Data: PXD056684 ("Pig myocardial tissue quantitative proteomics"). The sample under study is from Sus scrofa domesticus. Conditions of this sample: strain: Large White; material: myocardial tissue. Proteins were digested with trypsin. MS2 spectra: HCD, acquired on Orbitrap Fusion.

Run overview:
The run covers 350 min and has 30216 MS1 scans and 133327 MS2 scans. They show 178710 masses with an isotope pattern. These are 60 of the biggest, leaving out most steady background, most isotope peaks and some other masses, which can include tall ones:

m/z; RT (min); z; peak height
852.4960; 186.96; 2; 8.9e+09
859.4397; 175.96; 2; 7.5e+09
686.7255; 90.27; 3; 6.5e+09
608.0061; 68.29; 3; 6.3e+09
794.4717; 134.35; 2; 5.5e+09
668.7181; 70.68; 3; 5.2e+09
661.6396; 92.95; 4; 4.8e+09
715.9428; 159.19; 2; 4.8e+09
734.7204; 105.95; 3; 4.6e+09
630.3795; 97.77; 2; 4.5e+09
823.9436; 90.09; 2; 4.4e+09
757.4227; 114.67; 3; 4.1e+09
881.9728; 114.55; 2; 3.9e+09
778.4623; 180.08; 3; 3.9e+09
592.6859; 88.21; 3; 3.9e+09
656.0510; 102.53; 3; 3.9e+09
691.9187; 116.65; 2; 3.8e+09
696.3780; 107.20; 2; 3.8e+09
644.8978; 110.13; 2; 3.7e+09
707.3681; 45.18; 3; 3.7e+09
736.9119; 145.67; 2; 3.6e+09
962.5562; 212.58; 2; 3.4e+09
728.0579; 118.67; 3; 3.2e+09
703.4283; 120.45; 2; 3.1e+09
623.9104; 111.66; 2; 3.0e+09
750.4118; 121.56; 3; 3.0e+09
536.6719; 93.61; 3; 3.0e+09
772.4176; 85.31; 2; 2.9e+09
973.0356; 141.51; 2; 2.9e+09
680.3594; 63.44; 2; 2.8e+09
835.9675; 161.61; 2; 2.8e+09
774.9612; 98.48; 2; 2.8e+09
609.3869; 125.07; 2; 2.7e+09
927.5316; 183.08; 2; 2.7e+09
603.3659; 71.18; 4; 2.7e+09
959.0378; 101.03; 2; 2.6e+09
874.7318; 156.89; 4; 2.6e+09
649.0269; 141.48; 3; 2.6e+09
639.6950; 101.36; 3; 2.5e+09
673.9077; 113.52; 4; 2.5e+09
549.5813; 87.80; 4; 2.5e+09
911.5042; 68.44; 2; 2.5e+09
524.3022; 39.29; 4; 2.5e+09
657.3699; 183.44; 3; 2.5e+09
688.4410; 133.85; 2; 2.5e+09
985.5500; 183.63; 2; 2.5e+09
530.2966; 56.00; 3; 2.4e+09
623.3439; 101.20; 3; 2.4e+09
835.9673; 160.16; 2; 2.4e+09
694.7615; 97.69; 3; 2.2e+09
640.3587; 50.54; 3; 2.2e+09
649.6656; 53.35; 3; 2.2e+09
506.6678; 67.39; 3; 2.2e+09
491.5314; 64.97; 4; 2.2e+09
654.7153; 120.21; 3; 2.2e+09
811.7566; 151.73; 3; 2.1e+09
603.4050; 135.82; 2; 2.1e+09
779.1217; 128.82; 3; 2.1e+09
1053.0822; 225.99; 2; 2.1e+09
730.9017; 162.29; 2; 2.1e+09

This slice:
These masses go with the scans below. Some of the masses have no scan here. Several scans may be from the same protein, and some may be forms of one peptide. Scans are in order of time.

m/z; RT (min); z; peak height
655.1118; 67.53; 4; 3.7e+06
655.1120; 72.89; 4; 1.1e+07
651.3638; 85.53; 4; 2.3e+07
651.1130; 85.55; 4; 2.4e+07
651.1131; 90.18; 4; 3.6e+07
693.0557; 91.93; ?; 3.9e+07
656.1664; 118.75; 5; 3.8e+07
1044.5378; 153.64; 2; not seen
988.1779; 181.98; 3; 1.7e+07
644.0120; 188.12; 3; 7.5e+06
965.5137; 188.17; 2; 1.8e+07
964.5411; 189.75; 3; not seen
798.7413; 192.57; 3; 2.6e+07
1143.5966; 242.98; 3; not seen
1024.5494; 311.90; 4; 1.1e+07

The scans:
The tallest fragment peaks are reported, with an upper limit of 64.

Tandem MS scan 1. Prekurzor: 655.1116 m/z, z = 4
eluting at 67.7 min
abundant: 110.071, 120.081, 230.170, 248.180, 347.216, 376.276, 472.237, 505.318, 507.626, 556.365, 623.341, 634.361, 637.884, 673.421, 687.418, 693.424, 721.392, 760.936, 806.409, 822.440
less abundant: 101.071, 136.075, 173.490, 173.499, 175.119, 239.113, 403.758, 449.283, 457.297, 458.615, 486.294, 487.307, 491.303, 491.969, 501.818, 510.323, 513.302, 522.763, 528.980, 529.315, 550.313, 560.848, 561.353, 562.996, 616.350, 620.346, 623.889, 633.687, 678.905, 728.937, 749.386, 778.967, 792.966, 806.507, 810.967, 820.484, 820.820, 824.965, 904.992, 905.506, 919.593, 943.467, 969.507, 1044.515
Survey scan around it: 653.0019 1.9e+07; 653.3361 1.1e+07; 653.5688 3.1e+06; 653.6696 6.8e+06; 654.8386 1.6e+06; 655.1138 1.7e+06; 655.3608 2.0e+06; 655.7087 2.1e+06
Labelled peaks:
* 376.276 = y1 +K[TMT6plex]
* 505.318 = y2 +E
* 634.361 = y3 +E
* 721.392 = y4 +S
* 822.440 = y5 +T
* 969.507 = y6 +F
* 510.323 = b4++
* 560.848 = b5++ +T
* 637.884 = b7++ +PG
* 687.418 = b8++ +V
* 458.615 = b8+++
* 760.936 = b9++ +M[Oxidation]
* 507.626 = b9+++
* 824.965 = b10++ +Q
* 550.313 = b10+++
* 487.307 = y2-H2O
* 616.350 = y3-H2O
* 678.905 = b8-NH3++
* 101.071 = imm(Q)
* 120.081 = imm(F)
* 230.170 = whole tag
* 561.353 = b5++ 13C
Best hit: [TMT6plex]-RK[TMT6plex]FETPGVM[Oxidation]QFTSEEK[TMT6plex]
Assignment confidence: confident
Runners-up: none close
From: 2-oxoglutarate dehydrogenase complex component E1 (OGDH, A0A286ZV48)
Probably co-isolated: [TMT6plex]-NLVHIITHGEEK[TMT6plex]D, 3+, precursor 655.04. Ions: b2 457.297, y2 491.303, b3 556.365, y3 620.346, b4 693.424, y4 749.386, y5 806.409, b5 806.507, b6 919.593, y6 943.467, y7 1044.515

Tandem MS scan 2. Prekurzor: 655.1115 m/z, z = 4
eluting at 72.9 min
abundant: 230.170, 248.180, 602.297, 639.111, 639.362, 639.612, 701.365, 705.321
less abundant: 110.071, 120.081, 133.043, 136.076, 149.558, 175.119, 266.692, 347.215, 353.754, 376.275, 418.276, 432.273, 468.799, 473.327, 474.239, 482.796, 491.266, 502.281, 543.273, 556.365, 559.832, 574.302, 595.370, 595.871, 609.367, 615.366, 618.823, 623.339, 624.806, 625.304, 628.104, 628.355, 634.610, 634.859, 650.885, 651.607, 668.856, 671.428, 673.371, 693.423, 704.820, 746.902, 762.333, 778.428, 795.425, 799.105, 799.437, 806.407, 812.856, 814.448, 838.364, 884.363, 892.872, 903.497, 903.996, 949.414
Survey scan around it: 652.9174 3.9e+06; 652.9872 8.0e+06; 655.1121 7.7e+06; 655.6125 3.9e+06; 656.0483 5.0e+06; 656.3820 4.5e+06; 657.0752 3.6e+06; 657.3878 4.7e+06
Labelled peaks:
* 175.119 = y1 +R
* 266.692 = y2++ +K[TMT6plex]
* 432.273 = b3++ +[TMT6plex]-K[TMT6plex]FE
* 482.796 = b4++ +T
* 559.832 = b6++ +PG
* 609.367 = b7++ +V
* 618.823 = y8-NH3++
* 639.111 = precursor-CH4SO++++
* 120.081 = imm(F)
* 230.170 = whole tag
* 639.362 = precursor-CH4SO++++ 13C
* 639.612 = precursor-CH4SO++++ 13C2
Best hit: [TMT6plex]-K[TMT6plex]FETPGVM[Oxidation]QFTSEEK[TMT6plex]R
Assignment confidence: probable
Runners-up: none close
From: 2-oxoglutarate dehydrogenase complex component E1 (OGDH, A0A286ZV48)
Probably co-isolated: [TMT6plex]-SANIYPNFRPTPK[TMT6plex], 3+, precursor 655.04. Ions: y1 376.275, y2 473.327, b3 502.281, b4 615.366, y4 671.428, b5 778.428

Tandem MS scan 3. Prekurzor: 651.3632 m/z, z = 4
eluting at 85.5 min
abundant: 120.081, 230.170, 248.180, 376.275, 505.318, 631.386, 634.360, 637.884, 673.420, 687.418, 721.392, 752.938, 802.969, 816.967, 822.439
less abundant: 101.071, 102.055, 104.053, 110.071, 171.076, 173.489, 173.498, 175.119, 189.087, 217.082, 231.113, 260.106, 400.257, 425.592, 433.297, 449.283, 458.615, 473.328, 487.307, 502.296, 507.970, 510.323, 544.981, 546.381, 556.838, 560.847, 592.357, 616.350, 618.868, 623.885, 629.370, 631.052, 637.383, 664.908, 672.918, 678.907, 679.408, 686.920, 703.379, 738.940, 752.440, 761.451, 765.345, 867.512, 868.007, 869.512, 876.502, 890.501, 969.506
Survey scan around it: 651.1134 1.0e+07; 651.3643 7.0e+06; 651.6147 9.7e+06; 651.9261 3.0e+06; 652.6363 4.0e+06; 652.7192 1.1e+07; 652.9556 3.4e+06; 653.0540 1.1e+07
Labelled peaks:
* 376.275 = y1 +K[TMT6plex]
* 505.318 = y2 +E
* 634.360 = y3 +E
* 721.392 = y4 +S
* 822.439 = y5 +T
* 969.506 = y6 +F
* 510.323 = b4++
* 560.847 = b5++ +T
* 637.884 = b7++ +PG
* 425.592 = b7+++
* 687.418 = b8++ +V
* 458.615 = b8+++
* 752.938 = b9++ +M
* 502.296 = b9+++
* 816.967 = b10++ +Q
* 544.981 = b10+++
* 890.501 = b11++ +F
* 487.307 = y2-H2O
* 616.350 = y3-H2O
* 703.379 = y4-H2O
* 629.370 = b7-NH3++
* 678.907 = b8-NH3++
* 171.076 = internal-TS-H2O
* 189.087 = internal-TS
* 217.082 = internal-SE
* 260.106 = internal-MQ
* 101.071 = imm(Q)
* 102.055 = imm(E)
* 104.053 = imm(M)
* 120.081 = imm(F)
* 230.170 = whole tag
* 679.408 = b8-NH3++ 13C
Best hit: [TMT6plex]-RK[TMT6plex]FETPGVMQFTSEEK[TMT6plex] selected as M+1
Assignment confidence: confident
Runners-up: none close
From: 2-oxoglutarate dehydrogenase complex component E1 (OGDH, A0A286ZV48)

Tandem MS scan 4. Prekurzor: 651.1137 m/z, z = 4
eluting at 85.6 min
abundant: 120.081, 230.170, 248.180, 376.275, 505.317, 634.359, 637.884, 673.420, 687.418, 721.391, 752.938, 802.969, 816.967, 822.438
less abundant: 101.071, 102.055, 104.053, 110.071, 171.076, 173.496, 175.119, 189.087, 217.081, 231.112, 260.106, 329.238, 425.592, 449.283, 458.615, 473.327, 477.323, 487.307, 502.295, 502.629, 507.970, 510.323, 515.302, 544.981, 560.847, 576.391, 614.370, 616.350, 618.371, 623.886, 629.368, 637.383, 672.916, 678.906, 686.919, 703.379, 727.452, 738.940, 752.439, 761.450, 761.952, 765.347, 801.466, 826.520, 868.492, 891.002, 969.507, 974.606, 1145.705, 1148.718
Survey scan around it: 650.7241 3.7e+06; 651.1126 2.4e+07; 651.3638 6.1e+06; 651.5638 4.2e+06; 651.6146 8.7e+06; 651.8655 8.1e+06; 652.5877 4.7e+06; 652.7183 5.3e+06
Against scan 1, the neutral mass is about 15.99 Da lighter. Recurring here: scan 1's b8++, b8+++, y1, y2, y3, y4, y5 and y6. Shifted by that mass, divided by the ion's charge: scan 1's b9++ to 752.938, b9+++ to 502.295, b10++ to 816.967, b10+++ to 544.981.
Labelled peaks:
* 376.275 = y1 +K[TMT6plex]
* 505.317 = y2 +E
* 634.359 = y3 +E
* 721.391 = y4 +S
* 822.438 = y5 +T
* 969.507 = y6 +F
* 510.323 = b4++
* 560.847 = b5++ +T
* 637.884 = b7++ +PG
* 425.592 = b7+++
* 687.418 = b8++ +V
* 458.615 = b8+++
* 752.938 = b9++ +M
* 502.295 = b9+++
* 816.967 = b10++ +Q
* 544.981 = b10+++
* 487.307 = y2-H2O
* 616.350 = y3-H2O
* 703.379 = y4-H2O
* 629.368 = b7-NH3++
* 678.906 = b8-NH3++
* 171.076 = internal-TS-H2O
* 189.087 = internal-TS
* 217.081 = internal-SE
* 260.106 = internal-MQ
* 101.071 = imm(Q)
* 102.055 = imm(E)
* 104.053 = imm(M)
* 120.081 = imm(F)
* 230.170 = whole tag
* 502.629 = b9+++ 13C
Best hit: [TMT6plex]-RK[TMT6plex]FETPGVMQFTSEEK[TMT6plex]
Assignment confidence: confident
Runners-up: none close
From: 2-oxoglutarate dehydrogenase complex component E1 (OGDH, A0A286ZV48)

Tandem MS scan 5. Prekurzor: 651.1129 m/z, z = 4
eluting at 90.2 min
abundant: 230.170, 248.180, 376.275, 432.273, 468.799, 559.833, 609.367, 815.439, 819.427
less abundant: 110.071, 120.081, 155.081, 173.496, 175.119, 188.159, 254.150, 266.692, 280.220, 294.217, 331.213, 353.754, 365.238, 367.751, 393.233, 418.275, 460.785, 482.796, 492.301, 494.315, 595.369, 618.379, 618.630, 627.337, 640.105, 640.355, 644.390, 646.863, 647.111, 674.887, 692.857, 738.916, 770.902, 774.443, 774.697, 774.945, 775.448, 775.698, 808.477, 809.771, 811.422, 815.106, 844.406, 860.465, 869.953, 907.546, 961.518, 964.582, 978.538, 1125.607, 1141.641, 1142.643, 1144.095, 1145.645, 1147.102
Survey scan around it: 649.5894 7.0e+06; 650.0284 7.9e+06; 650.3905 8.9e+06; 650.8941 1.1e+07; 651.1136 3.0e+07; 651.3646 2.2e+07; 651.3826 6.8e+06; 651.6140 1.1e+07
Compared with scan 2, the neutral mass is about 15.99 Da lighter. Shared peaks include that scan's b3++, b4++, b6++, b7++, y1 and y2++.
Labelled peaks:
* 175.119 = y1 +R
* 266.692 = y2++ +K[TMT6plex]
* 331.213 = y3++ +E
* 978.538 = y6 +TSE
* 1125.607 = y7 +F
* 627.337 = y8++ +Q
* 692.857 = y9++ +M
* 770.902 = y11++ +GV
* 819.427 = y12++ +P
* 869.953 = y13++ +T
* 294.217 = b1++ +[TMT6plex]-K[TMT6plex]
* 367.751 = b2++ +F
* 432.273 = b3++ +E
* 964.582 = b4 +T
* 482.796 = b4++
* 559.833 = b6++ +PG
* 609.367 = b7++ +V
* 674.887 = b8++ +M
* 738.916 = b9++ +Q
* 809.771 = b15+++
* 644.390 = y3-NH3
* 860.465 = y5-NH3
* 961.518 = y6-NH3
* 254.150 = internal-PGV
* 120.081 = imm(F)
* 230.170 = whole tag
Best hit: [TMT6plex]-K[TMT6plex]FETPGVMQFTSEEK[TMT6plex]R
Assignment confidence: confident
Runners-up: none close
From: 2-oxoglutarate dehydrogenase complex component E1 (OGDH, A0A286ZV48)

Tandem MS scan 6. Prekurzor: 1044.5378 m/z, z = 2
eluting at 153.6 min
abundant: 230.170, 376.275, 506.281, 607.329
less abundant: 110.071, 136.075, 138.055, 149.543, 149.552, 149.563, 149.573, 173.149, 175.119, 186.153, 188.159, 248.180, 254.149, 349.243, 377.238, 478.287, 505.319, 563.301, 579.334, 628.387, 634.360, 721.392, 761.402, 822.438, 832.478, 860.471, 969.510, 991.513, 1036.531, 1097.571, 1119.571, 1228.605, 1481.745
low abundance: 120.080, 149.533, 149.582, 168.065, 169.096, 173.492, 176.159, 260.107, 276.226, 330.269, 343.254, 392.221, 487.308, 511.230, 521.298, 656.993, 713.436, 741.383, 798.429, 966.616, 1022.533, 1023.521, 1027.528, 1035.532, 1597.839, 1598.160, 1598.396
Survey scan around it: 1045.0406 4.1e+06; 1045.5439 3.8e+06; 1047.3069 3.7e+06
Compared with scan 4, this peptide measures about 513.36 Da lighter. Recurring here: that scan's y1, y2, y3, y4, y5 and y6.
Labelled peaks:
* 376.275 = y1 +K[TMT6plex]
* 505.319 = y2 +E
* 634.360 = y3 +E
* 721.392 = y4 +S
* 822.438 = y5 +T
* 969.510 = y6 +F
* 1097.571 = y7 +Q
* 1228.605 = y8 +M
* 1481.745 = y11 +PGV
* 741.383 = y11++
* 377.238 = b1 +[TMT6plex]-F
* 506.281 = b2 +E
* 607.329 = b3 +T
* 761.402 = b5 +PG
* 860.471 = b6 +V
* 991.513 = b7 +M
* 1119.571 = b8 +Q
* 487.308 = y2-H2O
* 349.243 = a1
* 478.287 = a2
* 579.334 = a3
* 832.478 = a6
* 1035.532 = precursor-H2O++
* 254.149 = internal-PGV
* 260.107 = internal-MQ
* 120.080 = imm(F)
* 230.170 = whole tag
Best hit: [TMT6plex]-FETPGVMQFTSEEK[TMT6plex]
Assignment confidence: confident
Runners-up: none close
From: 2-oxoglutarate dehydrogenase complex component E1 (OGDH, A0A286ZV48)

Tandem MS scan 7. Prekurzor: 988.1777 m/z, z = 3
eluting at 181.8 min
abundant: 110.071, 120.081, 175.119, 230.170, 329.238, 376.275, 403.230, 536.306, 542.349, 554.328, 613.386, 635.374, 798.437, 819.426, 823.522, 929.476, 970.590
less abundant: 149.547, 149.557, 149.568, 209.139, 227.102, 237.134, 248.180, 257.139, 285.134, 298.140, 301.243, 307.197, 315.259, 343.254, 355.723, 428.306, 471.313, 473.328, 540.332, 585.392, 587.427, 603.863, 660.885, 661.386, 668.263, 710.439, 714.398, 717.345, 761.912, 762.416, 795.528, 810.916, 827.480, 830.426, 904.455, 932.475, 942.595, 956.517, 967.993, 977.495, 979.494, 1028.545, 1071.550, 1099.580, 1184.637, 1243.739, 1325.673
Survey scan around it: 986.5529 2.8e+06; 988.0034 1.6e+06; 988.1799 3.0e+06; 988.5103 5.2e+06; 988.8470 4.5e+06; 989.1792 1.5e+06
Labelled peaks:
* 376.275 = y1 +K[TMT6plex]
* 536.306 = y2 +C[Carbamidomethyl]
* 635.374 = y3 +V
* 798.437 = y4 +Y
* 929.476 = y5 +M
* 1028.545 = y6 +V
* 1099.580 = y7 +A
* 1325.673 = y9 +PE
* 329.238 = b1 +[TMT6plex]-V
* 428.306 = b2 +V
* 542.349 = b3 +N
* 613.386 = b4 +A
* 710.439 = b5 +P
* 823.522 = b6 +I
* 970.590 = b7 +F
* 554.328 = b8++ +H
* 603.863 = b9++ +V
* 660.885 = b10++ +N
* 761.912 = b12++ +SD
* 819.426 = b13++ +D
* 932.475 = b15++ +PE
* 967.993 = b16++ +A
* 810.916 = b13-NH3++
* 301.243 = a1
* 585.392 = a4
* 795.528 = a6
* 942.595 = a7
* 209.139 = internal-HV-CO
* 227.102 = internal-PE
* 237.134 = internal-HV
* 257.139 = internal-FH-CO
* 285.134 = internal-FH
* 298.140 = internal-PEA
* 110.071 = imm(H)
* 120.081 = imm(F)
* 230.170 = whole tag
* 661.386 = b10++ 13C
* 762.416 = b12++ 13C
Best hit: [TMT6plex]-VVNAPIFHVNSDDPEAVMYVC[Carbamidomethyl]K[TMT6plex]
Assignment confidence: confident
Runners-up: none close
From: 2-oxoglutarate dehydrogenase complex component E1 (OGDH, A0A286ZV48)

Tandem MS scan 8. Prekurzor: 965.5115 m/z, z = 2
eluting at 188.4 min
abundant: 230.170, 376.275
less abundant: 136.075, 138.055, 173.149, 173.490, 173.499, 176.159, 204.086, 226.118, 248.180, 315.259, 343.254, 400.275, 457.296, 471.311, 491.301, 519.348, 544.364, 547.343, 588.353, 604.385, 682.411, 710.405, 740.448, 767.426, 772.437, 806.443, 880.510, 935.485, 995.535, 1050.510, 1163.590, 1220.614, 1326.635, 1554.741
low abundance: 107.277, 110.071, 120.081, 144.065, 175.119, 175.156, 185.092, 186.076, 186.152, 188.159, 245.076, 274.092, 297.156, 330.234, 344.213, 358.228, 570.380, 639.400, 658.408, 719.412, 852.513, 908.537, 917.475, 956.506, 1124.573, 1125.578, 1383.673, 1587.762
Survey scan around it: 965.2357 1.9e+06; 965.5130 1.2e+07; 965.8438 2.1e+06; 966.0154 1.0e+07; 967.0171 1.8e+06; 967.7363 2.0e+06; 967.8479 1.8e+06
Labelled peaks:
* 376.275 = y1 +K[TMT6plex]
* 491.301 = y2 +D
* 604.385 = y3 +L
* 719.412 = y4 +D
* 806.443 = y5 +S
* 935.485 = y6 +E
* 1050.510 = y7 +D
* 1163.590 = y8 +L
* 1220.614 = y9 +G
* 1383.673 = y10 +Y
* 1587.762 = y12 +GF
* 343.254 = b1 +[TMT6plex]-L
* 400.275 = b2 +G
* 547.343 = b3 +F
* 710.405 = b4 +Y
* 767.426 = b5 +G
* 880.510 = b6 +L
* 995.535 = b7 +D
* 1124.573 = b8 +E
* 1326.635 = b10 +SD
* 1554.741 = b12 +LD
* 917.475 = y6-H2O
* 315.259 = a1
* 519.348 = a3
* 682.411 = a4
* 852.513 = a6
* 956.506 = precursor-H2O++
* 245.076 = internal-DE
* 120.081 = imm(F)
* 136.075 = imm(Y)
* 230.170 = whole tag
* 1125.578 = b8 13C
Best hit: [TMT6plex]-LGFYGLDESDLDK[TMT6plex]
Assignment confidence: confident
Runners-up: none close
From: 2-oxoglutarate dehydrogenase complex component E1 (OGDH, A0A286ZV48)

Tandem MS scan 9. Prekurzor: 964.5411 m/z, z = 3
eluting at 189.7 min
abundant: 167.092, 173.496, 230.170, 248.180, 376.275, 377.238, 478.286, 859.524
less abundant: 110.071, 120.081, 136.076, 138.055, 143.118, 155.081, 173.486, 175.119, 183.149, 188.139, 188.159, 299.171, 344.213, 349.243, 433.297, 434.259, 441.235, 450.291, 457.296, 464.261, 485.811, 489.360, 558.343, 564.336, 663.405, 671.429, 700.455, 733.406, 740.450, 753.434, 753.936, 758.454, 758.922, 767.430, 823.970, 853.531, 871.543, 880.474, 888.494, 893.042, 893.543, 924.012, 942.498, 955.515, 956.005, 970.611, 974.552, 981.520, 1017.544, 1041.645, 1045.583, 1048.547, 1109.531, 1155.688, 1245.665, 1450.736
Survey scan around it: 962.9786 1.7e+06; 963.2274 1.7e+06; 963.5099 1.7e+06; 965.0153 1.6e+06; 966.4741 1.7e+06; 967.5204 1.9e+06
Labelled peaks:
* 376.275 = y1 +K[TMT6plex]
* 433.297 = y2 +G
* 564.336 = y3 +M
* 663.405 = y4 +V
* 859.524 = y6 +PV
* 974.552 = y7 +D
* 1045.583 = y8 +A
* 1245.665 = y10 +EA
* 344.213 = b1 +[TMT6plex]-N
* 457.296 = b2 +I
* 558.343 = b3 +T
* 671.429 = b4 +L
* 758.454 = b5 +S
* 871.543 = b6 +L
* 970.611 = b7 +V
* 1041.645 = b8 +A
* 1155.688 = b9 +N
* 767.430 = b12++ +PSH[Carbamidomethyl]
* 823.970 = b13++ +L
* 888.494 = b14++ +E
* 924.012 = b15++ +A
* 740.450 = b5-H2O
* 853.531 = b6-H2O
* 758.922 = b12-NH3++
* 110.071 = imm(H)
* 230.170 = whole tag
Best hit: [TMT6plex]-NITLSLVANPSH[Carbamidomethyl]LEAADPVVMGK[TMT6plex]
Assignment confidence: likely
Runners-up: none close
From: 2-oxoglutarate dehydrogenase complex component E1 (OGDH, A0A286ZV48), if the peptide is right

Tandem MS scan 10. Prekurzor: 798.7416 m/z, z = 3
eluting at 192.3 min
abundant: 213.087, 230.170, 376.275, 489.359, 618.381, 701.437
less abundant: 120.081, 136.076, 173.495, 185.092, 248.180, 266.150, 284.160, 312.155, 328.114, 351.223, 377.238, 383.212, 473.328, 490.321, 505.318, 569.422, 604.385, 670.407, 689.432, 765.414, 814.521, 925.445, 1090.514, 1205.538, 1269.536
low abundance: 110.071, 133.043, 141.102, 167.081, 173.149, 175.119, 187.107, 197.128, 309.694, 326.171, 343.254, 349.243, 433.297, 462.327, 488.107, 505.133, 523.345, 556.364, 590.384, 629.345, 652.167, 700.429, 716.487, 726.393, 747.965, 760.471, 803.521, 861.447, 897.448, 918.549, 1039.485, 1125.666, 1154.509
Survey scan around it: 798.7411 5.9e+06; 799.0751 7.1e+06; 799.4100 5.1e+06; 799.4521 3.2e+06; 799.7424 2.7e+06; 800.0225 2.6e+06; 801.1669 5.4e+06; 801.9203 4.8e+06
Labelled peaks:
* 376.275 = y1 +K[TMT6plex]
* 489.359 = y2 +L
* 604.385 = y3 +D
* 701.437 = y4 +P
* 351.223 = y4++
* 814.521 = y5 +L
* 1125.666 = y8 +PDV
* 377.238 = b1 +[TMT6plex]-F
* 490.321 = b2 +L
* 618.381 = b3 +Q
* 765.414 = b4 +M[Oxidation]
* 925.445 = b5 +C[Carbamidomethyl]
* 1039.485 = b6 +N
* 1154.509 = b7 +D
* 1269.536 = b8 +D
* 861.447 = b5-CH4SO
* 1090.514 = b7-CH4SO
* 1205.538 = b8-CH4SO
* 349.243 = a1
* 462.327 = a2
* 590.384 = a3
* 897.448 = a5
* 185.092 = internal-DP-CO
* 213.087 = internal-DP
* 312.155 = internal-PDV
* 326.171 = internal-LPD
* 328.114 = internal-DDP
* 505.133 = internal-C[Carbamidomethyl]NDD
* 120.081 = imm(F)
* 133.043 = imm(C(cam))
* 230.170 = whole tag
Best hit: [TMT6plex]-FLQM[Oxidation]C[Carbamidomethyl]NDDPDVLPDLK[TMT6plex]
Assignment confidence: confident
Runners-up: none close
From: 2-oxoglutarate dehydrogenase complex component E1 (OGDH, A0A286ZV48)

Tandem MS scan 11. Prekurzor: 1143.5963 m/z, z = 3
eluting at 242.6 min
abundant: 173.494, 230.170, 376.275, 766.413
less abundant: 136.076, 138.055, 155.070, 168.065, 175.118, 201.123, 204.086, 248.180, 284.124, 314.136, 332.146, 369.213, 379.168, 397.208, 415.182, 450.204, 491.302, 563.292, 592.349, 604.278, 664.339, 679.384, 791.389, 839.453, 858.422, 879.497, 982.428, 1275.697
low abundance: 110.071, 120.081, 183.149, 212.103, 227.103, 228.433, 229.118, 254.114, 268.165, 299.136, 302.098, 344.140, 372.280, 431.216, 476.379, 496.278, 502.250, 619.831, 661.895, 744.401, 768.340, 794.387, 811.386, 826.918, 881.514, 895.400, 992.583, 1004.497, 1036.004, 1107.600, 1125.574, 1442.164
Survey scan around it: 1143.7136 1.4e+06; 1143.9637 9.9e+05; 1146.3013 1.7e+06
Labelled peaks:
* 376.275 = y1 +K[TMT6plex]
* 491.302 = y2 +D
* 592.349 = y3 +T
* 679.384 = y4 +S
* 766.413 = y5 +S
* 879.497 = y6 +I
* 992.583 = y7 +I
* 1107.600 = y8 +D
* 1275.697 = y10 +PA
* 332.146 = b3 +GHH
* 431.216 = b4 +V
* 502.250 = b5 +A
* 858.422 = b8 +QLD
* 1125.574 = b11 +PLG
* 563.292 = b11++
* 619.831 = b12++ +I
* 826.918 = b16++
* 314.136 = b3-H2O
* 268.165 = internal-PLG
* 284.124 = internal-PAD
* 302.098 = internal-DAD
* 397.208 = internal-PADI
* 415.182 = internal-LDAD
* 110.071 = imm(H)
* 230.170 = whole tag
Best hit: GHHVAQLDPLGILDADLDSSVPADIISSTDK[TMT6plex]
Assignment confidence: confident
Runners-up: none close
From: 2-oxoglutarate dehydrogenase complex component E1 (OGDH, A0A286ZV48)

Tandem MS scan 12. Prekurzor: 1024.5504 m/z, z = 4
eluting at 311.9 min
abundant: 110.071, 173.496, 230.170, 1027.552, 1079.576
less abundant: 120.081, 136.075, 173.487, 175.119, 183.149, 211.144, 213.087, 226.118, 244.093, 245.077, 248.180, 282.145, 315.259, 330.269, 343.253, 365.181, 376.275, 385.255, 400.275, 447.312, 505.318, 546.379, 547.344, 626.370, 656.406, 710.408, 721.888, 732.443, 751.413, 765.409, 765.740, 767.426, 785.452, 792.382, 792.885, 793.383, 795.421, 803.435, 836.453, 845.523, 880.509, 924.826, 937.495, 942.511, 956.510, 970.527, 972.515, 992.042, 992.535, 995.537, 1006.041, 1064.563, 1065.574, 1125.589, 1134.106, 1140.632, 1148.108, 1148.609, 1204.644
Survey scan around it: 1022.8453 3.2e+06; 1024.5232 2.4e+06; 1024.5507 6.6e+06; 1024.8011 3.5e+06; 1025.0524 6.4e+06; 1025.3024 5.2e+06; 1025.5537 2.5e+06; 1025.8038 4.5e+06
Compared with scan 8, the neutral mass is about 2165.16 Da heavier. The peaks in common include scan 8's b1, b2, b3, b4, b5, b6 and b7.
Labelled peaks:
* 175.119 = y1 +R
* 385.255 = y3 +PL
* 656.406 = y6 +SAL
* 785.452 = y7 +E
* 970.527 = y9 +GQ
* 1027.552 = y10 +G
* 1140.632 = y11 +I
* 343.253 = b1 +[TMT6plex]-L
* 400.275 = b2 +G
* 547.344 = b3 +F
* 710.408 = b4 +Y
* 767.426 = b5 +G
* 880.509 = b6 +L
* 995.537 = b7 +D
* 956.510 = b13++
* 1006.041 = b14++ +V
* 1079.576 = b15++ +F
* 1148.108 = b16++ +H
* 765.740 = b16+++
* 1204.644 = b17++ +L
* 803.435 = b17+++
* 315.259 = a1
* 183.149 = internal-LP-CO
* 211.144 = internal-LP
* 245.077 = internal-DE
* 110.071 = imm(H)
* 120.081 = imm(F)
* 136.075 = imm(Y)
* 230.170 = whole tag
* 1148.609 = b16++ 13C
Best hit: [TMT6plex]-LGFYGLDESDLDK[TMT6plex]VFHLPTTTFIGGQESALPLR
Assignment confidence: confident
Runners-up: none close
From: 2-oxoglutarate dehydrogenase complex component E1 (OGDH, A0A286ZV48)

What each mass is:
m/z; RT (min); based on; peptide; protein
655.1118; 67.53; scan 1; [TMT6plex]-RK[TMT6plex]FETPGVM[Oxidation]QFTSEEK[TMT6plex]; OGDH
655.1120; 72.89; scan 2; [TMT6plex]-K[TMT6plex]FETPGVM[Oxidation]QFTSEEK[TMT6plex]R; OGDH
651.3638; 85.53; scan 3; [TMT6plex]-RK[TMT6plex]FETPGVMQFTSEEK[TMT6plex] selected as M+1; OGDH
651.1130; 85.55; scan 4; [TMT6plex]-RK[TMT6plex]FETPGVMQFTSEEK[TMT6plex]; OGDH
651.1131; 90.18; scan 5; [TMT6plex]-K[TMT6plex]FETPGVMQFTSEEK[TMT6plex]R; OGDH
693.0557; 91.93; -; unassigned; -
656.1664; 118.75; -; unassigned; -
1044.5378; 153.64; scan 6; [TMT6plex]-FETPGVMQFTSEEK[TMT6plex]; OGDH
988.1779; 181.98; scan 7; [TMT6plex]-VVNAPIFHVNSDDPEAVMYVC[Carbamidomethyl]K[TMT6plex]; OGDH
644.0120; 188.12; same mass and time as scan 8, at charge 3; [TMT6plex]-LGFYGLDESDLDK[TMT6plex]; OGDH
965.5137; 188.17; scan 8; [TMT6plex]-LGFYGLDESDLDK[TMT6plex]; OGDH
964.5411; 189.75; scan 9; [TMT6plex]-NITLSLVANPSH[Carbamidomethyl]LEAADPVVMGK[TMT6plex] (uncertain); OGDH, if the peptide is right
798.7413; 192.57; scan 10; [TMT6plex]-FLQM[Oxidation]C[Carbamidomethyl]NDDPDVLPDLK[TMT6plex]; OGDH
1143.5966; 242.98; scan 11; GHHVAQLDPLGILDADLDSSVPADIISSTDK[TMT6plex]; OGDH
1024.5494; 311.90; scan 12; [TMT6plex]-LGFYGLDESDLDK[TMT6plex]VFHLPTTTFIGGQESALPLR; OGDH

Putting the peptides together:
- Scans 1, 2, 3, 4, 5, 6, 7, 8, 10, 11 and 12: 8 peptides of 2-oxoglutarate dehydrogenase complex component E1 (OGDH, A0A286ZV48). These scans cover residues 141-204, 236-252, 467-488 and 755-770 of its 980 residues. Scan 9 may belong here too.